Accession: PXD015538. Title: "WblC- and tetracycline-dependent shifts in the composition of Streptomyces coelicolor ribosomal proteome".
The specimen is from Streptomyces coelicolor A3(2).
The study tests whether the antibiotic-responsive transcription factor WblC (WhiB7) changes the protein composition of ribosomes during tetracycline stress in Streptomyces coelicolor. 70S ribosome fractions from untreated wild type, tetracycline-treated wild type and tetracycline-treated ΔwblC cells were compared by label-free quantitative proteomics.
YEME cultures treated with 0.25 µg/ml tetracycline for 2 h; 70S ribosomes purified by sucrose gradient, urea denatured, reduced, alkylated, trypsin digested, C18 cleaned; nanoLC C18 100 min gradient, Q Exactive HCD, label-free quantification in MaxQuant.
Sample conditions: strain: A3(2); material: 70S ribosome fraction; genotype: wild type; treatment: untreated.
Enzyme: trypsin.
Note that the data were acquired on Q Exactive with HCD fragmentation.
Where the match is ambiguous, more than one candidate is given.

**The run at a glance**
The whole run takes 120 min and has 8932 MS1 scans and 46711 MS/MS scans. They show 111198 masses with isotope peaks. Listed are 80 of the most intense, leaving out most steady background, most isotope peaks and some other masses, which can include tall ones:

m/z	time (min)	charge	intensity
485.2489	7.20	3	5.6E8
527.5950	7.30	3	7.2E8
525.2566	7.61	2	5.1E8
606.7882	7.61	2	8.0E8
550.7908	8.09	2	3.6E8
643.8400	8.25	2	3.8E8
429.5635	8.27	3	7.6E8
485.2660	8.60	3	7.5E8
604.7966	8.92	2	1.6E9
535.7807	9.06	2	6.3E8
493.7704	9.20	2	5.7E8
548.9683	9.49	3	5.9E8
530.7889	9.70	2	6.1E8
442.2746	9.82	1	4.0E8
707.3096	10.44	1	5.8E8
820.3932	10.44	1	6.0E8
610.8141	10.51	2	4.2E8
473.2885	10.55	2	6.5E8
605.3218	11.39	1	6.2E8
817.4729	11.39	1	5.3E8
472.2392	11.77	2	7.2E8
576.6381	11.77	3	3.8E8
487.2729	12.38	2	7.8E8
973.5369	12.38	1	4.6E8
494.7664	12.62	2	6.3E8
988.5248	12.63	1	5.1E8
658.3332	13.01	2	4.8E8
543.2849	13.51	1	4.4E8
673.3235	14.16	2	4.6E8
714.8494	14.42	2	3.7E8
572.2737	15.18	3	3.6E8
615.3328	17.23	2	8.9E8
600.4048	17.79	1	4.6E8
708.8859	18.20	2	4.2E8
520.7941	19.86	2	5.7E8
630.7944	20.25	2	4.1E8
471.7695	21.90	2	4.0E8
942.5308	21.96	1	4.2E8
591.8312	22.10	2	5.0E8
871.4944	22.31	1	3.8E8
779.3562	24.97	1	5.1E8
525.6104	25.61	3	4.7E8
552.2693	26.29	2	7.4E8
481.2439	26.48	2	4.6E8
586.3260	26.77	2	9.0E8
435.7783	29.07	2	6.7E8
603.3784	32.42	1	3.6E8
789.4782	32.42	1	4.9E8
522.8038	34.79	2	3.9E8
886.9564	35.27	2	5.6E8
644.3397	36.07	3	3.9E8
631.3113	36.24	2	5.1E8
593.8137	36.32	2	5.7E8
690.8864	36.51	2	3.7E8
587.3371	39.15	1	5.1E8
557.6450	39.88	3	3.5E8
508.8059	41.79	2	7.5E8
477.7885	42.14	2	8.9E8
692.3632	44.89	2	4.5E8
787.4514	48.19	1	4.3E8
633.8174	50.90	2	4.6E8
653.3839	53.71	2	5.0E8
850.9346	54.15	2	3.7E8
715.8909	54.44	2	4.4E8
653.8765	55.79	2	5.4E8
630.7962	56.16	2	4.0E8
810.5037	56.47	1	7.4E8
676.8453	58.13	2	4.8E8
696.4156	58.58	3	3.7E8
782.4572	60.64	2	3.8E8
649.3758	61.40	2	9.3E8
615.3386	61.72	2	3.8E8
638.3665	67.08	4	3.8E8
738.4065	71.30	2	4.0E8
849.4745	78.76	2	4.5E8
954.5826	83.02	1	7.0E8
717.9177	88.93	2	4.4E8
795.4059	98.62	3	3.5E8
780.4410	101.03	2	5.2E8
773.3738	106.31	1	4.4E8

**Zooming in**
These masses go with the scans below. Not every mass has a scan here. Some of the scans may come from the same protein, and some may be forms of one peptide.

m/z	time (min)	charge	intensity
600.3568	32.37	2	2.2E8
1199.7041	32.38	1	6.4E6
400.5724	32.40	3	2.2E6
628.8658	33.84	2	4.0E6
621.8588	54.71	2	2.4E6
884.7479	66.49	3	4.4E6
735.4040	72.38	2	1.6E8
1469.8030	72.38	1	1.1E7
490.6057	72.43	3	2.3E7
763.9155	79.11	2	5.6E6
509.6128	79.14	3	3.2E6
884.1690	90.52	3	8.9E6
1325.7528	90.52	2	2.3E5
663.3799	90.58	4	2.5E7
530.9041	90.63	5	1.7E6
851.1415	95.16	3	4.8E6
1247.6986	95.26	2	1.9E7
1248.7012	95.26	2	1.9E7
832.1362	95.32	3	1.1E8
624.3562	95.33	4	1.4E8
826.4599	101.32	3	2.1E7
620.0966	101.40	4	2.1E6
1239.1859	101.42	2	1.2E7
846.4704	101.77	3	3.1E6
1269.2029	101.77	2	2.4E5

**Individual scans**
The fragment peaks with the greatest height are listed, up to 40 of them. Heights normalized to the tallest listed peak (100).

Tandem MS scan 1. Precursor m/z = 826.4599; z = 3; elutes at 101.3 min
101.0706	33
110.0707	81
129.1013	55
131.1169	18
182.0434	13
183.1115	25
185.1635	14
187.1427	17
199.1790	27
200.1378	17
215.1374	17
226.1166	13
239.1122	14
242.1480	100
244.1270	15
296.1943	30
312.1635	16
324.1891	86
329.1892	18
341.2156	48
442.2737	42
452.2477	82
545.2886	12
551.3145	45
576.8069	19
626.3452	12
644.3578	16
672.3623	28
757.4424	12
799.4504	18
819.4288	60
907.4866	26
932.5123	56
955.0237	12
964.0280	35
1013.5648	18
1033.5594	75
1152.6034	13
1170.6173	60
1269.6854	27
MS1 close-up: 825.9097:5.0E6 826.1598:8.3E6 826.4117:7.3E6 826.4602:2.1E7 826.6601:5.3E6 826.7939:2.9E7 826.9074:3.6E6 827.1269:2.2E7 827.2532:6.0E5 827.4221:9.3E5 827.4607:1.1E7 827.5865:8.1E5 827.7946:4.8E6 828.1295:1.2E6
Plausible peptides:
- [Gln->pyro-Glu]-QVLQVITDKSIVHTLFTEIGPR, probability 99%
Protein: Large ribosomal subunit protein bL17 (rplQ, O86775)
Fragment assignments:
101.0706	33	imm. Q
110.0707	81	imm. H
129.1013	55	?
131.1169	18	?
182.0434	13	?
183.1115	25	a2
185.1635	14	?
187.1427	17	int IT-CO
199.1790	27	?
200.1378	17	?
215.1374	17	int IT
226.1166	13	?
239.1122	14	int HT
242.1480	100	int LQ
244.1270	15	int DK
296.1943	30	a3
312.1635	16	y3-NH3
324.1891	86	b3
329.1892	18	y3
341.2156	48	int VLQ
442.2737	42	y4
452.2477	82	b4
545.2886	12	?
551.3145	45	b5
576.8069	19	y10-H2O^2+
626.3452	12	y11-H2O^2+
644.3578	16	?
672.3623	28	y6
757.4424	12	?
799.4504	18	y14^2+
819.4288	60	y7
907.4866	26	y16^2+
932.5123	56	y8
955.0237	12	y17-H2O^2+
964.0280	35	y17^2+
1013.5648	18	y18^2+
1033.5594	75	y9
1152.6034	13	y10-H2O
1170.6173	60	y10
1269.6854	27	y11

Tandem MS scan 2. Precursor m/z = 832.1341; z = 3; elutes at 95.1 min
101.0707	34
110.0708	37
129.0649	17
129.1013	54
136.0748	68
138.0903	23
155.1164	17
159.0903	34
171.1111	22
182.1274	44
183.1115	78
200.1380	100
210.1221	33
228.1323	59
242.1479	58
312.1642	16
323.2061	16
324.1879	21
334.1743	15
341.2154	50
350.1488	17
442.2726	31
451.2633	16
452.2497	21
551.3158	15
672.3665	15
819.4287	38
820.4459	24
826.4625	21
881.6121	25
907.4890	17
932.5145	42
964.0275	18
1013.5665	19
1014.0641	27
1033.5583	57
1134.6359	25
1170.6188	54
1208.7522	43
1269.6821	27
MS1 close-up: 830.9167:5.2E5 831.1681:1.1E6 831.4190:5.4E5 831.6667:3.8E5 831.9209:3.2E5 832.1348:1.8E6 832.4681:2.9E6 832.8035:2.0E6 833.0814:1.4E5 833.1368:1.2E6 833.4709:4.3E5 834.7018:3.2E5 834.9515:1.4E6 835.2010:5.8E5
Relative to scan 1, this peptide measures about 17.02 Da heavier. Shared peaks include that scan's y7, y8, y9, y10, y11, y16^2+, y17^2+ and y18^2+. Shifted by that mass: scan 1's b3 to 341.2154.
Plausible peptides:
- QVLQVITDKSIVHTLFTEIGPR, probability 99%
Protein: Large ribosomal subunit protein bL17 (rplQ, O86775)
Fragment assignments:
101.0707	34	a1
110.0708	37	imm. H
129.0649	17	?
129.1013	54	?
136.0748	68	?
138.0903	23	?
155.1164	17	?
159.0903	34	?
171.1111	22	int IG
182.1274	44	?
183.1115	78	?
200.1380	100	a2
210.1221	33	b2-H2O
228.1323	59	b2
242.1479	58	int LQ
312.1642	16	y3-NH3
323.2061	16	b3-H2O
324.1879	21	b3-NH3
334.1743	15	?
341.2154	50	b3
350.1488	17	?
442.2726	31	y4
451.2633	16	b4-H2O
452.2497	21	b4-NH3
551.3158	15	b5-NH3
672.3665	15	y6
819.4287	38	y7
820.4459	24	?
826.4625	21	parent-NH3^3+
881.6121	25	?
907.4890	17	y16^2+
932.5145	42	y8
964.0275	18	y17^2+
1013.5665	19	y18^2+
1014.0641	27	y18^2+ isotope
1033.5583	57	y9
1134.6359	25	?
1170.6188	54	y10
1208.7522	43	?
1269.6821	27	y11

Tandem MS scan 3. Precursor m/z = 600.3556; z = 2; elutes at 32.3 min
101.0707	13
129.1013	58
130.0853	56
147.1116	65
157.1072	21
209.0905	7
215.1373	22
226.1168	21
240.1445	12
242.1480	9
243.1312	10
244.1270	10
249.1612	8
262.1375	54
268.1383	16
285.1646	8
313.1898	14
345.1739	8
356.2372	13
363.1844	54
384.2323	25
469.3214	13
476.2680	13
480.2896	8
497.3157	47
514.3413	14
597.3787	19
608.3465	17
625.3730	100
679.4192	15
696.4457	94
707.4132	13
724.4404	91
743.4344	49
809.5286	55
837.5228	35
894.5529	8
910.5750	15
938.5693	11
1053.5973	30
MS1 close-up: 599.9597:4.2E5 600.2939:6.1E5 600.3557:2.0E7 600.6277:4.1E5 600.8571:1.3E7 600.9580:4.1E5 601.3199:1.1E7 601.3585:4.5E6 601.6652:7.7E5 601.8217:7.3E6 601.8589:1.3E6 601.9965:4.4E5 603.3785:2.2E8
Plausible peptides:
- RQVLQVITDK, probability 99%
Protein: Large ribosomal subunit protein bL17 (rplQ, O86775)
Fragment assignments:
101.0707	13	imm. Q
129.1013	58	y1-H2O
130.0853	56	y1-NH3
147.1116	65	y1
157.1072	21	?
209.0905	7	?
215.1373	22	int IT
226.1168	21	?
240.1445	12	?
242.1480	9	int LQ
243.1312	10	?
244.1270	10	y2-H2O
249.1612	8	?
262.1375	54	y2
268.1383	16	b2-NH3
285.1646	8	b2
313.1898	14	b5^2+
345.1739	8	y3-H2O
356.2372	13	a3
363.1844	54	y3
384.2323	25	b3
469.3214	13	a4
476.2680	13	y4
480.2896	8	b4-NH3
497.3157	47	b4
514.3413	14	?
597.3787	19	a5
608.3465	17	b5-NH3
625.3730	100	b5
679.4192	15	?
696.4457	94	a6
707.4132	13	b6-NH3
724.4404	91	b6
743.4344	49	?
809.5286	55	a7
837.5228	35	b7
894.5529	8	?
910.5750	15	a8
938.5693	11	b8
1053.5973	30	b9

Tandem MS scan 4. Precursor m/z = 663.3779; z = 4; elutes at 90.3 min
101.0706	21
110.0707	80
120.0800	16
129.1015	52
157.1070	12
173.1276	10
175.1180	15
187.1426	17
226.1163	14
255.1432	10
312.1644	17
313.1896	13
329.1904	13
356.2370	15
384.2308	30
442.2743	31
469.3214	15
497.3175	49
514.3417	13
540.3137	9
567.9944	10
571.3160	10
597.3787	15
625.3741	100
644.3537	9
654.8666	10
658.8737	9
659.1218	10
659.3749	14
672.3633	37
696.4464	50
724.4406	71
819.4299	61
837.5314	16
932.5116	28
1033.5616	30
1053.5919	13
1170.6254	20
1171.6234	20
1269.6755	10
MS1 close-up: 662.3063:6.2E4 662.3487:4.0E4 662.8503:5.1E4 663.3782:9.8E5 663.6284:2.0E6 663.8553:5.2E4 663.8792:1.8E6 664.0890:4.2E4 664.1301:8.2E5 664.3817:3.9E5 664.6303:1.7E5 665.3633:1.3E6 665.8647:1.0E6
Relative to scan 2, this peptide measures about 156.10 Da heavier. Shared peaks include that scan's y4, y6, y7, y8, y9, y10 and y11. Shifted by that mass: that scan's b2 to 384.2308 (b3 here), b3 to 497.3175 (b4 here).
Plausible peptides:
- RQVLQVITDKSIVHTLFTEIGPR, probability 99%
Protein: Large ribosomal subunit protein bL17 (rplQ, O86775)
Fragment assignments:
101.0706	21	imm. Q
110.0707	80	imm. H
120.0800	16	imm. F
129.1015	52	?
157.1070	12	y1-H2O
173.1276	10	?
175.1180	15	y1
187.1426	17	?
226.1163	14	?
255.1432	10	y2-NH3
312.1644	17	y3-NH3
313.1896	13	b5^2+
329.1904	13	y3
356.2370	15	a3
384.2308	30	b3
442.2743	31	y4
469.3214	15	a4
497.3175	49	b4
514.3417	13	?
540.3137	9	?
567.9944	10	?
571.3160	10	y5
597.3787	15	a5
625.3741	100	b5
644.3537	9	?
654.8666	10	?
658.8737	9	parent-H2O^4+
659.1218	10	parent-NH3^4+
659.3749	14	parent-NH3^4+ isotope
672.3633	37	y6
696.4464	50	a6
724.4406	71	b6
819.4299	61	y7
837.5314	16	b7
932.5116	28	y8
1033.5616	30	y9
1053.5919	13	b9
1170.6254	20	y10
1171.6234	20	y10 isotope
1269.6755	10	y11

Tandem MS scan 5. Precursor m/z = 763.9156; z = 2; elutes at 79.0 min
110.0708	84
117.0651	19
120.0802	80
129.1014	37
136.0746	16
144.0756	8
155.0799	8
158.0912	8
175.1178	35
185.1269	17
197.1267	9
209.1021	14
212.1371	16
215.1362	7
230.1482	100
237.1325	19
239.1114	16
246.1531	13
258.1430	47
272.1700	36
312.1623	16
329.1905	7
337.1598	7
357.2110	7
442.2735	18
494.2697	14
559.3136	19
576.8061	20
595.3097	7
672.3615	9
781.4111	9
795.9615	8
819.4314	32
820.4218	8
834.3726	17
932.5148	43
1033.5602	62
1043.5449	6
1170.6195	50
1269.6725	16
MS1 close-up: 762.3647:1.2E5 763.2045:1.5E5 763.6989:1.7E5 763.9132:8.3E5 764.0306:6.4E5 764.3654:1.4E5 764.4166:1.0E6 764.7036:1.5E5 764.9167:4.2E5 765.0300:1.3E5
Against scan 2, the neutral mass is about 967.56 Da lighter. Recurring here: that scan's y4, y6, y7, y8, y9 and y10.
Plausible peptides:
- [Carbamidomethyl]-SIVHTLFTEIGPR, probability 70%
Protein: Large ribosomal subunit protein bL17 (rplQ, O86775), if the peptide is right
Fragment assignments:
110.0708	84	imm. H
117.0651	19	a1
120.0802	80	imm. F
129.1014	37	?
136.0746	16	?
144.0756	8	?
155.0799	8	int GP
158.0912	8	y1-NH3
175.1178	35	y1
185.1269	17	?
197.1267	9	int TL-H2O
209.1021	14	?
212.1371	16	?
215.1362	7	int TL
230.1482	100	a2
237.1325	19	int VH
239.1114	16	int HT
246.1531	13	?
258.1430	47	b2
272.1700	36	y2
312.1623	16	y3-NH3
329.1905	7	y3
337.1598	7	?
357.2110	7	b3
442.2735	18	y4
494.2697	14	b4
559.3136	19	?
576.8061	20	y10-H2O^2+
595.3097	7	b5
672.3615	9	y6
781.4111	9	?
795.9615	8	?
819.4314	32	y7
820.4218	8	?
834.3726	17	?
932.5148	43	y8
1033.5602	62	y9
1043.5449	6	?
1170.6195	50	y10
1269.6725	16	?

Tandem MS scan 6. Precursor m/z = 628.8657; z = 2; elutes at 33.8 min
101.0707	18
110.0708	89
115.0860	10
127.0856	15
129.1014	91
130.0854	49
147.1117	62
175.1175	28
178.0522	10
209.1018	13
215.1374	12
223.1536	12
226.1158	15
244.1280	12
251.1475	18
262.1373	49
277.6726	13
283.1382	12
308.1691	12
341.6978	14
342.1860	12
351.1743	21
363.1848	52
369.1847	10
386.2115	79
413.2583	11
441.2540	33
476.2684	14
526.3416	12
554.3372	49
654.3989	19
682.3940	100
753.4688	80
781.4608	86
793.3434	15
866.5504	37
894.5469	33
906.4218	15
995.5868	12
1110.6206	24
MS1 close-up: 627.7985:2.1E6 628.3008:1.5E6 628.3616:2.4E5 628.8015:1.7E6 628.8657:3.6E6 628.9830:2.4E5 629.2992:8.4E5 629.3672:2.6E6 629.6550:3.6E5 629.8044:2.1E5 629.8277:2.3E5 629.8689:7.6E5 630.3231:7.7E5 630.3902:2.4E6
Against scan 3, the neutral mass is about 57.02 Da heavier. The peaks in common include scan 3's y1, y2, y3 and y4. Shifted by that mass, divided by the ion's charge: scan 3's b2 to 342.1860, b3 to 441.2540, b4 to 554.3372, b5 to 682.3940, b5^2+ to 341.6978.
Plausible peptides:
- [Carbamidomethyl]-RQVLQVITDK, probability 65%
Protein: Large ribosomal subunit protein bL17 (rplQ, O86775), if the peptide is right
Fragment assignments:
101.0707	18	imm. Q
110.0708	89	?
115.0860	10	?
127.0856	15	?
129.1014	91	y1-H2O
130.0854	49	y1-NH3
147.1117	62	y1
175.1175	28	?
178.0522	10	?
209.1018	13	?
215.1374	12	int IT
223.1536	12	?
226.1158	15	?
244.1280	12	y2-H2O
251.1475	18	?
262.1373	49	y2
277.6726	13	?
283.1382	12	?
308.1691	12	?
341.6978	14	b5^2+
342.1860	12	b2
351.1743	21	?
363.1848	52	y3
369.1847	10	?
386.2115	79	?
413.2583	11	a3
441.2540	33	b3
476.2684	14	y4
526.3416	12	a4
554.3372	49	b4
654.3989	19	a5
682.3940	100	b5
753.4688	80	a6
781.4608	86	b6
793.3434	15	?
866.5504	37	a7
894.5469	33	b7
906.4218	15	?
995.5868	12	b8
1110.6206	24	b9

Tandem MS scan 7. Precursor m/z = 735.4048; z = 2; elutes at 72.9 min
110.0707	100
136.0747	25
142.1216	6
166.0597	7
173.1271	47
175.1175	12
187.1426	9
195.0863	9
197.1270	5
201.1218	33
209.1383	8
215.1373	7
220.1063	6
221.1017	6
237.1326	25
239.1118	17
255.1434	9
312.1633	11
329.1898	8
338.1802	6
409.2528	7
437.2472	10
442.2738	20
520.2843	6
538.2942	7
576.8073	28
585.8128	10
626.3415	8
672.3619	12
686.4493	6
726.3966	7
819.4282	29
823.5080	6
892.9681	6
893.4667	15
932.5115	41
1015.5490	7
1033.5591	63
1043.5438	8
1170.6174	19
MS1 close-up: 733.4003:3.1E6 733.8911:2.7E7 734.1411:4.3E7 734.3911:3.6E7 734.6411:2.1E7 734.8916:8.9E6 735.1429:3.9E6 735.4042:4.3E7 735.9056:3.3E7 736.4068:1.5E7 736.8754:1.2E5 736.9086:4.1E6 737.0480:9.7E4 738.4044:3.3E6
Against scan 2, the neutral mass is about 1024.59 Da lighter. Shared peaks include that scan's y4, y6, y7, y8, y9 and y10.
Plausible peptides:
- SIVHTLFTEIGPR, probability 99%
Protein: Large ribosomal subunit protein bL17 (rplQ, O86775)
Fragment assignments:
110.0707	100	imm. H
136.0747	25	?
142.1216	6	?
166.0597	7	?
173.1271	47	a2
175.1175	12	y1
187.1426	9	int TL-CO
195.0863	9	?
197.1270	5	int TL-H2O
201.1218	33	b2
209.1383	8	int VH-CO
215.1373	7	int TL
220.1063	6	?
221.1017	6	int HT-H2O
237.1326	25	int VH
239.1118	17	int HT
255.1434	9	y2-NH3
312.1633	11	y3-NH3
329.1898	8	y3
338.1802	6	int VHT
409.2528	7	a4
437.2472	10	b4
442.2738	20	y4
520.2843	6	b5-H2O
538.2942	7	b5
576.8073	28	y10-H2O^2+
585.8128	10	y10^2+
626.3415	8	y11-H2O^2+
672.3619	12	y6
686.4493	6	?
726.3966	7	parent-H2O^2+
819.4282	29	y7
823.5080	6	?
892.9681	6	?
893.4667	15	?
932.5115	41	y8
1015.5490	7	y9-H2O
1033.5591	63	y9
1043.5438	8	?
1170.6174	19	y10

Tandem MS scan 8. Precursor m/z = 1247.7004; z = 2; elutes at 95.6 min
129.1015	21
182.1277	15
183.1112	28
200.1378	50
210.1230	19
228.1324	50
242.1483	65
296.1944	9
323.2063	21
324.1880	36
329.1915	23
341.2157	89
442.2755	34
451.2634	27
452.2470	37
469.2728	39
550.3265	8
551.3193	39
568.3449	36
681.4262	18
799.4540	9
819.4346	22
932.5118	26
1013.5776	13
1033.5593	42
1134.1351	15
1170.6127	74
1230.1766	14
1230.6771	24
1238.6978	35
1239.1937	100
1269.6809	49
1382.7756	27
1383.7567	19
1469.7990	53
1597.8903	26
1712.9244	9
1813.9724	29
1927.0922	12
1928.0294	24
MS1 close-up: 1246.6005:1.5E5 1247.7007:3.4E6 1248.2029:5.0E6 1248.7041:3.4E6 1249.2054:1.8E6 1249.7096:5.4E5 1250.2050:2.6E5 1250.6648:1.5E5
The same neutral mass as scan 2, in a different charge state. Shared peaks include scan 2's b3, y4, y7, y8, y9, y10, y11 and y18^2+.
Plausible peptides:
- QVLQVITDKSIVHTLFTEIGPR, probability 99%
Protein: Large ribosomal subunit protein bL17 (rplQ, O86775)
Fragment assignments:
129.1015	21	?
182.1277	15	?
183.1112	28	?
200.1378	50	a2
210.1230	19	b2-H2O
228.1324	50	b2
242.1483	65	int LQ
296.1944	9	?
323.2063	21	b3-H2O
324.1880	36	b3-NH3
329.1915	23	y3
341.2157	89	b3
442.2755	34	y4
451.2634	27	b4-H2O
452.2470	37	b4-NH3
469.2728	39	b4
550.3265	8	b5-H2O
551.3193	39	b5-NH3
568.3449	36	b5
681.4262	18	b6
799.4540	9	y14^2+
819.4346	22	y7
932.5118	26	y8
1013.5776	13	y18^2+
1033.5593	42	y9
1134.1351	15	y20^2+
1170.6127	74	y10
1230.1766	14	?
1230.6771	24	?
1238.6978	35	parent-H2O^2+
1239.1937	100	parent-NH3^2+
1269.6809	49	y11
1382.7756	27	y12
1383.7567	19	?
1469.7990	53	y13
1597.8903	26	y14
1712.9244	9	y15
1813.9724	29	y16
1927.0922	12	y17
1928.0294	24	?

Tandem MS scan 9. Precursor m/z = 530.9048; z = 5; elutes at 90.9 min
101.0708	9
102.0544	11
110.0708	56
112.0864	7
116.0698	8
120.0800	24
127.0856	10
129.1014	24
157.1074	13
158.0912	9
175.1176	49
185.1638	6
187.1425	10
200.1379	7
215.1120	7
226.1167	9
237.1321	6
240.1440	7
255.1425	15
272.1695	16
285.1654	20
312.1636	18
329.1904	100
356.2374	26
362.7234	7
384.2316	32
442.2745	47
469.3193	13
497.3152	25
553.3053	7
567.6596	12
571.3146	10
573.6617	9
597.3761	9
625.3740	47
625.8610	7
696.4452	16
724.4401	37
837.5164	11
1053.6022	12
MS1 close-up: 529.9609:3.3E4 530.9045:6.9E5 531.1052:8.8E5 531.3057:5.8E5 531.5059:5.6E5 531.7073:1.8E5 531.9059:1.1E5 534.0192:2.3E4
The same neutral mass as scan 4, in a different charge state. Recurring here: scan 4's b5, b6, b7, b9, y1, y3, y4 and y5.
Plausible peptides:
- RQVLQVITDKSIVHTLFTEIGPR, probability 99%
Protein: Large ribosomal subunit protein bL17 (rplQ, O86775)
Fragment assignments:
101.0708	9	imm. Q
102.0544	11	imm. E
110.0708	56	imm. H
112.0864	7	imm. R-NH3
116.0698	8	?
120.0800	24	imm. F
127.0856	10	?
129.1014	24	?
157.1074	13	y1-H2O
158.0912	9	y1-NH3
175.1176	49	y1
185.1638	6	?
187.1425	10	?
200.1379	7	?
215.1120	7	?
226.1167	9	?
237.1321	6	int VH
240.1440	7	?
255.1425	15	y2-NH3
272.1695	16	y2
285.1654	20	b2
312.1636	18	y3-NH3
329.1904	100	y3
356.2374	26	a3
362.7234	7	b6^2+
384.2316	32	b3
442.2745	47	y4
469.3193	13	a4
497.3152	25	b4
553.3053	7	y5-H2O
567.6596	12	?
571.3146	10	y5
573.6617	9	b15^3+
597.3761	9	a5
625.3740	47	b5
625.8610	7	b11-H2O^2+
696.4452	16	a6
724.4401	37	b6
837.5164	11	b7
1053.6022	12	b9

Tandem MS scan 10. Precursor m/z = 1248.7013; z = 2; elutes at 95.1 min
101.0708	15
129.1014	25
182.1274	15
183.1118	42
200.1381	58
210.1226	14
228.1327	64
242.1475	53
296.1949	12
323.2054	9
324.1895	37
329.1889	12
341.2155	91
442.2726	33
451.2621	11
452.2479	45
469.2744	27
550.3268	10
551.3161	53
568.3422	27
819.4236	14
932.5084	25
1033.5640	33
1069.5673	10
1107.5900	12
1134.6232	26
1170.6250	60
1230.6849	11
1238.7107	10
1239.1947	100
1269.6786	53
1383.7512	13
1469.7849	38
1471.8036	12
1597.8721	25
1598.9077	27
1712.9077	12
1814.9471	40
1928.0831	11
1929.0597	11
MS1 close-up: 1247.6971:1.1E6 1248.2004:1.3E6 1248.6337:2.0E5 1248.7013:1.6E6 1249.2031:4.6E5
Plausible peptides:
- QVLQVITDKSIVHTLFTEIGPR as its M+2 isotope, probability 99%
Protein: Large ribosomal subunit protein bL17 (rplQ, O86775)
Fragment assignments:
101.0708	15	a1
129.1014	25	?
182.1274	15	?
183.1118	42	?
200.1381	58	a2
210.1226	14	b2-H2O
228.1327	64	b2
242.1475	53	int LQ
296.1949	12	?
323.2054	9	b3-H2O
324.1895	37	b3-NH3
329.1889	12	y3
341.2155	91	b3
442.2726	33	y4
451.2621	11	b4-H2O
452.2479	45	b4-NH3
469.2744	27	b4
550.3268	10	b5-H2O
551.3161	53	b5-NH3
568.3422	27	b5
819.4236	14	y7
932.5084	25	y8
1033.5640	33	y9
1069.5673	10	?
1107.5900	12	?
1134.6232	26	?
1170.6250	60	y10
1230.6849	11	?
1238.7107	10	parent-H2O^2+
1239.1947	100	parent-NH3^2+
1269.6786	53	y11
1383.7512	13	?
1469.7849	38	y13
1471.8036	12	?
1597.8721	25	y14
1598.9077	27	?
1712.9077	12	y15
1814.9471	40	?
1928.0831	11	?
1929.0597	11	?

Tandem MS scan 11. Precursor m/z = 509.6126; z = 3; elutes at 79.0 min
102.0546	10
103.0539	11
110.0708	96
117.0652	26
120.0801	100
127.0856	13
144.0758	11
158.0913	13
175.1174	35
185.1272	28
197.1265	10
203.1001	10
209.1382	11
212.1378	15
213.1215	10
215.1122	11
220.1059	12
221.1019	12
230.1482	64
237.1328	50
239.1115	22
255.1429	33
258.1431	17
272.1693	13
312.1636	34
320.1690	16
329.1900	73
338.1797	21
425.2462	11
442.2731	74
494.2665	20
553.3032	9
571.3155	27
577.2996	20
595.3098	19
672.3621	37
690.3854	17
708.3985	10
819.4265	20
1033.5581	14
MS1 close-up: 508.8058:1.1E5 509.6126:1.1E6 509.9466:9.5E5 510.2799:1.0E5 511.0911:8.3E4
Relative to scan 7, the neutral mass is about 57.02 Da heavier. The peaks in common include scan 7's y1, y3, y4, y6, y7 and y9. Shifted by that mass: scan 7's b2 to 258.1431, b4 to 494.2665, b5 to 595.3098.
Plausible peptides:
- [Carbamidomethyl]-SIVHTLFTEIGPR, probability 75%
Protein: Large ribosomal subunit protein bL17 (rplQ, O86775), if the peptide is right
Fragment assignments:
102.0546	10	imm. E
103.0539	11	?
110.0708	96	imm. H
117.0652	26	a1
120.0801	100	imm. F
127.0856	13	?
144.0758	11	?
158.0913	13	y1-NH3
175.1174	35	y1
185.1272	28	?
197.1265	10	?
203.1001	10	?
209.1382	11	int VH-CO
212.1378	15	?
213.1215	10	?
215.1122	11	?
220.1059	12	?
221.1019	12	int HT-H2O
230.1482	64	a2
237.1328	50	int VH
239.1115	22	int HT
255.1429	33	y2-NH3
258.1431	17	b2
272.1693	13	y2
312.1636	34	y3-NH3
320.1690	16	int VHT-H2O
329.1900	73	y3
338.1797	21	int VHT
425.2462	11	y4-NH3
442.2731	74	y4
494.2665	20	b4
553.3032	9	y5-H2O
571.3155	27	y5
577.2996	20	b5-H2O
595.3098	19	b5
672.3621	37	y6
690.3854	17	b6-H2O
708.3985	10	b6
819.4265	20	y7
1033.5581	14	y9

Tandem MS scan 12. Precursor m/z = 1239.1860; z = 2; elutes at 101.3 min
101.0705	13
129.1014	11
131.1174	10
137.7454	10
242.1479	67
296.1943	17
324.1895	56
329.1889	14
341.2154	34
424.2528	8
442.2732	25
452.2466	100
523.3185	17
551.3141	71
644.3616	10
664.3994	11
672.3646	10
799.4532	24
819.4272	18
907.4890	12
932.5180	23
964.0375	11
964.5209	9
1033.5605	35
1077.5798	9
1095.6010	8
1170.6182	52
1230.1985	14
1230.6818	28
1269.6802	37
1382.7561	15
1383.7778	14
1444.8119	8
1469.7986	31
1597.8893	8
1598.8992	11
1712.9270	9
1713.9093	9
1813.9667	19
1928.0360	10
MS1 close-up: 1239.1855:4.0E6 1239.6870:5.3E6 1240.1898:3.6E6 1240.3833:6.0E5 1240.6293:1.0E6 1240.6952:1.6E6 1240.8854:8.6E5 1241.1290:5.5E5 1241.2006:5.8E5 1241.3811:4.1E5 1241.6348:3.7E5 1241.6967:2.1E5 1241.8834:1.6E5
Same neutral mass as scan 1, at another charge and at about the same time. The peaks in common include that scan's y7, y8, y9, y10, y11, y14^2+, y16^2+ and y17^2+.
Plausible peptides:
- [Gln->pyro-Glu]-QVLQVITDKSIVHTLFTEIGPR, probability 99%
Protein: Large ribosomal subunit protein bL17 (rplQ, O86775)
Fragment assignments:
101.0705	13	imm. Q
129.1014	11	?
131.1174	10	?
137.7454	10	?
242.1479	67	int LQ
296.1943	17	a3
324.1895	56	b3
329.1889	14	y3
341.2154	34	int VLQ
424.2528	8	a4
442.2732	25	y4
452.2466	100	b4
523.3185	17	a5
551.3141	71	b5
644.3616	10	?
664.3994	11	b6
672.3646	10	y6
799.4532	24	y14^2+
819.4272	18	y7
907.4890	12	y16^2+
932.5180	23	y8
964.0375	11	y17^2+
964.5209	9	?
1033.5605	35	y9
1077.5798	9	y19^2+
1095.6010	8	b10
1170.6182	52	y10
1230.1985	14	parent-H2O^2+
1230.6818	28	parent-NH3^2+
1269.6802	37	y11
1382.7561	15	y12
1383.7778	14	?
1444.8119	8	b13
1469.7986	31	y13
1597.8893	8	y14
1598.8992	11	y14 isotope
1712.9270	9	y15
1713.9093	9	?
1813.9667	19	y16
1928.0360	10	?

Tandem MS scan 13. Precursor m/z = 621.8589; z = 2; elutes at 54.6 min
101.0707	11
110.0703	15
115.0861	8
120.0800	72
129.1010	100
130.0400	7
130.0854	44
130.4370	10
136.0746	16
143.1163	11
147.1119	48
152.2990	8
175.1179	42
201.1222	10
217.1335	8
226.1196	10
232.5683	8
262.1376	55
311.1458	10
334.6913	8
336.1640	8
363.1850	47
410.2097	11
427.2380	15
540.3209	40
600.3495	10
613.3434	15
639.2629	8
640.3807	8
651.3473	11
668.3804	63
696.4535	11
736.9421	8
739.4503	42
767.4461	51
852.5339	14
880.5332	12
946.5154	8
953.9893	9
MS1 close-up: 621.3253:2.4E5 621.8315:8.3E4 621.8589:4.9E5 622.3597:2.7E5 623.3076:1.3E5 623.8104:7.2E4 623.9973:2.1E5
Against scan 3, this peptide measures about 43.01 Da heavier. Recurring here: scan 3's y1, y2 and y3. Shifted by that mass, divided by the ion's charge: that scan's b3 to 427.2380, b4 to 540.3209, b5 to 668.3804, b5^2+ to 334.6913, b6 to 767.4461.
Plausible peptides:
- [Carbamyl]-RQVLQVITDK, probability 85%
Protein: Large ribosomal subunit protein bL17 (rplQ, O86775)
Fragment assignments:
101.0707	11	imm. Q
110.0703	15	?
115.0861	8	?
120.0800	72	?
129.1010	100	y1-H2O
130.0400	7	?
130.0854	44	y1-NH3
130.4370	10	?
136.0746	16	?
143.1163	11	?
147.1119	48	y1
152.2990	8	?
175.1179	42	?
201.1222	10	?
217.1335	8	?
226.1196	10	?
232.5683	8	?
262.1376	55	y2
311.1458	10	b2-NH3
334.6913	8	b5^2+
336.1640	8	?
363.1850	47	y3
410.2097	11	b3-NH3
427.2380	15	b3
540.3209	40	b4
600.3495	10	?
613.3434	15	parent-NH3^2+
639.2629	8	?
640.3807	8	a5
651.3473	11	b5-NH3
668.3804	63	b5
696.4535	11	?
736.9421	8	?
739.4503	42	a6
767.4461	51	b6
852.5339	14	a7
880.5332	12	b7
946.5154	8	?
953.9893	9	?

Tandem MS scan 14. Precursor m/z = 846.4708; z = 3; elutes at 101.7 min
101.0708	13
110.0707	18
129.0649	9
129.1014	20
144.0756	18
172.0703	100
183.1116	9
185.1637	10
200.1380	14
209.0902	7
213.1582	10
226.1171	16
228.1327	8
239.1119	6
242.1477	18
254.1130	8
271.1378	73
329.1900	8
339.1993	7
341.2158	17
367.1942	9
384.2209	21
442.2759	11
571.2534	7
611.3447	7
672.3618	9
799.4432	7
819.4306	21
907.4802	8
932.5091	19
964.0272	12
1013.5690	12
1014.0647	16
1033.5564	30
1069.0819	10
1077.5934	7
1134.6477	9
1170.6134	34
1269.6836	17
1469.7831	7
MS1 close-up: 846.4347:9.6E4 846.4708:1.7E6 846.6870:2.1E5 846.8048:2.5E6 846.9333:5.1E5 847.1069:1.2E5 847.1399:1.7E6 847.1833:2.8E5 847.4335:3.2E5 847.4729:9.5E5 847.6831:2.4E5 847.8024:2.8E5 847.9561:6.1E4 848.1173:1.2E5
Against scan 8, the neutral mass is about 43.00 Da heavier. Recurring here: scan 8's y7, y8, y9, y10, y11, y13, y14^2+ and y18^2+. Moved by the same mass: scan 8's b2 to 271.1378, b3 to 384.2209, b5 to 611.3447.
Plausible peptides:
- [Carbamyl]-QVLQVITDKSIVHTLFTEIGPR, probability 90%
Protein: Large ribosomal subunit protein bL17 (rplQ, O86775)
Fragment assignments:
101.0708	13	imm. Q
110.0707	18	imm. H
129.0649	9	?
129.1014	20	?
144.0756	18	a1
172.0703	100	b1
183.1116	9	?
185.1637	10	int VL-CO
200.1380	14	int QV-CO
209.0902	7	?
213.1582	10	int VL
226.1171	16	?
228.1327	8	int QV
239.1119	6	int HT
242.1477	18	int LQ
254.1130	8	b2-NH3
271.1378	73	b2
329.1900	8	y3
339.1993	7	?
341.2158	17	int VLQ
367.1942	9	b3-NH3
384.2209	21	b3
442.2759	11	y4
571.2534	7	?
611.3447	7	b5
672.3618	9	y6
799.4432	7	y14^2+
819.4306	21	y7
907.4802	8	y16^2+
932.5091	19	y8
964.0272	12	y17^2+
1013.5690	12	y18^2+
1014.0647	16	y18^2+ isotope
1033.5564	30	y9
1069.0819	10	y19-NH3^2+
1077.5934	7	y19^2+
1134.6477	9	?
1170.6134	34	y10
1269.6836	17	y11
1469.7831	7	y13

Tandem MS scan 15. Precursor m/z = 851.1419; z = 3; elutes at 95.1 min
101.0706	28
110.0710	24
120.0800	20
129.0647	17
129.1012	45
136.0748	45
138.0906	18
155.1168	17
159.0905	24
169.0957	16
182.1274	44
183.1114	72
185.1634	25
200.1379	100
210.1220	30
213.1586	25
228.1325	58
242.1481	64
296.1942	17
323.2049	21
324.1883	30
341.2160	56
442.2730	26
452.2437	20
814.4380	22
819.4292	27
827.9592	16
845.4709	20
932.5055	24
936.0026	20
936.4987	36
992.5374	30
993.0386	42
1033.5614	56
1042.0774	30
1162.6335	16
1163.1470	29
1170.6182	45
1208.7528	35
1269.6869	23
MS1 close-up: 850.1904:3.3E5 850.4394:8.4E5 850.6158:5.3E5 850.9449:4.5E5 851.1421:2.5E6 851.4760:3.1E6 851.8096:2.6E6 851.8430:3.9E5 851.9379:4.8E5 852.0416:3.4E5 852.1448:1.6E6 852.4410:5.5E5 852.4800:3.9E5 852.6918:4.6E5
Against scan 8, the neutral mass is about 57.02 Da heavier. The peaks in common include scan 8's b2, b3, y4, y7, y8, y9, y10 and y11. Moved by the same mass, divided by the ion's charge: scan 8's y14^2+ to 827.9592, y18^2+ to 1042.0774, y20^2+ to 1162.6335.
Plausible peptides:
- QVLQVITDK[Carbamidomethyl]SIVHTLFTEIGPR, probability 70%
Protein: Large ribosomal subunit protein bL17 (rplQ, O86775), if the peptide is right
Fragment assignments:
101.0706	28	a1
110.0710	24	imm. H
120.0800	20	imm. F
129.0647	17	?
129.1012	45	?
136.0748	45	?
138.0906	18	?
155.1168	17	?
159.0905	24	?
169.0957	16	?
182.1274	44	?
183.1114	72	?
185.1634	25	int VL-CO
200.1379	100	a2
210.1220	30	b2-H2O
213.1586	25	int VL
228.1325	58	b2
242.1481	64	int LQ
296.1942	17	?
323.2049	21	b3-H2O
324.1883	30	b3-NH3
341.2160	56	b3
442.2730	26	y4
452.2437	20	b4-NH3
814.4380	22	?
819.4292	27	y7
827.9592	16	y14^2+
845.4709	20	parent-NH3^3+
932.5055	24	y8
936.0026	20	y16^2+
936.4987	36	y16^2+ isotope
992.5374	30	y17^2+
993.0386	42	y17^2+ isotope
1033.5614	56	y9
1042.0774	30	y18^2+
1162.6335	16	y20^2+
1163.1470	29	?
1170.6182	45	y10
1208.7528	35	?
1269.6869	23	y11

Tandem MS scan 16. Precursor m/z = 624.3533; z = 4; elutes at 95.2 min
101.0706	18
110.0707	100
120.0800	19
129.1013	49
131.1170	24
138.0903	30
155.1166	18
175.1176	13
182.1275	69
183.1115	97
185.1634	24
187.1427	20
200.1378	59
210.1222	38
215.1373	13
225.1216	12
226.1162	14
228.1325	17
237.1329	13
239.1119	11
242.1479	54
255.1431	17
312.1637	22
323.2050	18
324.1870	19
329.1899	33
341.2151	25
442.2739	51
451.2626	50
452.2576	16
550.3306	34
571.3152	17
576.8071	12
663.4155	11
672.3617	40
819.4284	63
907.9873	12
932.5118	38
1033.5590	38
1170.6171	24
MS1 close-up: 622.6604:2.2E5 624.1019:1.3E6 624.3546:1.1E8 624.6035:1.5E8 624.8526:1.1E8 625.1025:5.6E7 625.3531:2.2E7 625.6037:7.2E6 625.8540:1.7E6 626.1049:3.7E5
The same neutral mass as scan 8, at another charge and at about the same time. The peaks in common include that scan's b2, b3, y3, y4, y7, y8, y9 and y10.
Plausible peptides:
- QVLQVITDKSIVHTLFTEIGPR, probability 99%
Protein: Large ribosomal subunit protein bL17 (rplQ, O86775)
Fragment assignments:
101.0706	18	a1
110.0707	100	imm. H
120.0800	19	imm. F
129.1013	49	?
131.1170	24	?
138.0903	30	?
155.1166	18	?
175.1176	13	y1
182.1275	69	?
183.1115	97	?
185.1634	24	?
187.1427	20	int IT-CO
200.1378	59	a2
210.1222	38	b2-H2O
215.1373	13	int IT
225.1216	12	?
226.1162	14	?
228.1325	17	b2
237.1329	13	int VH
239.1119	11	int HT
242.1479	54	int LQ
255.1431	17	y2-NH3
312.1637	22	y3-NH3
323.2050	18	b3-H2O
324.1870	19	b3-NH3
329.1899	33	y3
341.2151	25	b3
442.2739	51	y4
451.2626	50	b4-H2O
452.2576	16	?
550.3306	34	b5-H2O
571.3152	17	y5
576.8071	12	y10-H2O^2+
663.4155	11	b6-H2O
672.3617	40	y6
819.4284	63	y7
907.9873	12	?
932.5118	38	y8
1033.5590	38	y9
1170.6171	24	y10

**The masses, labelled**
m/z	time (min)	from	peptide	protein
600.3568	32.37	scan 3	RQVLQVITDK	rplQ
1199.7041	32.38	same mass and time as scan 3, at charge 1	RQVLQVITDK	rplQ
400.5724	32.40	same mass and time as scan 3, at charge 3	RQVLQVITDK	rplQ
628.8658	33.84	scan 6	[Carbamidomethyl]-RQVLQVITDK (uncertain)	rplQ, if the peptide is right
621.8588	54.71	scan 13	[Carbamyl]-RQVLQVITDK	rplQ
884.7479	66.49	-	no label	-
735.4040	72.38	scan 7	SIVHTLFTEIGPR	rplQ
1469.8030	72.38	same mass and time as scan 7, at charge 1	SIVHTLFTEIGPR	rplQ
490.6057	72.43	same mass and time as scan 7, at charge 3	SIVHTLFTEIGPR	rplQ
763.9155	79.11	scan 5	[Carbamidomethyl]-SIVHTLFTEIGPR (uncertain)	rplQ, if the peptide is right
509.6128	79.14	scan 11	[Carbamidomethyl]-SIVHTLFTEIGPR (uncertain)	rplQ, if the peptide is right
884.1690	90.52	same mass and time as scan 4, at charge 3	RQVLQVITDKSIVHTLFTEIGPR	rplQ
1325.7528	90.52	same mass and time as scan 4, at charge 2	RQVLQVITDKSIVHTLFTEIGPR	rplQ
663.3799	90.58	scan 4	RQVLQVITDKSIVHTLFTEIGPR	rplQ
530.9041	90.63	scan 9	RQVLQVITDKSIVHTLFTEIGPR	rplQ
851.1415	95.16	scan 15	QVLQVITDK[Carbamidomethyl]SIVHTLFTEIGPR (uncertain)	rplQ, if the peptide is right
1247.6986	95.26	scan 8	QVLQVITDKSIVHTLFTEIGPR	rplQ
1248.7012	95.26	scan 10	QVLQVITDKSIVHTLFTEIGPR as its M+2 isotope	rplQ
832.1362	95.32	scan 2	QVLQVITDKSIVHTLFTEIGPR	rplQ
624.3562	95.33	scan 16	QVLQVITDKSIVHTLFTEIGPR	rplQ
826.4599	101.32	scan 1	[Gln->pyro-Glu]-QVLQVITDKSIVHTLFTEIGPR	rplQ
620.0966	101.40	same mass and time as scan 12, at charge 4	[Gln->pyro-Glu]-QVLQVITDKSIVHTLFTEIGPR	rplQ
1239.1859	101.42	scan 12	[Gln->pyro-Glu]-QVLQVITDKSIVHTLFTEIGPR	rplQ
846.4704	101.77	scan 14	[Carbamyl]-QVLQVITDKSIVHTLFTEIGPR	rplQ
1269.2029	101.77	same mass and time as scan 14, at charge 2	[Carbamyl]-QVLQVITDKSIVHTLFTEIGPR	rplQ

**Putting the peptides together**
- Scans 1, 2, 3, 4, 7, 8, 9, 10, 12, 13, 14 and 16: 4 peptides of Large ribosomal subunit protein bL17 (rplQ, O86775). These scans cover residues 64-86 of its 168 residues. Scans 5, 6, 11 and 15 may belong here too.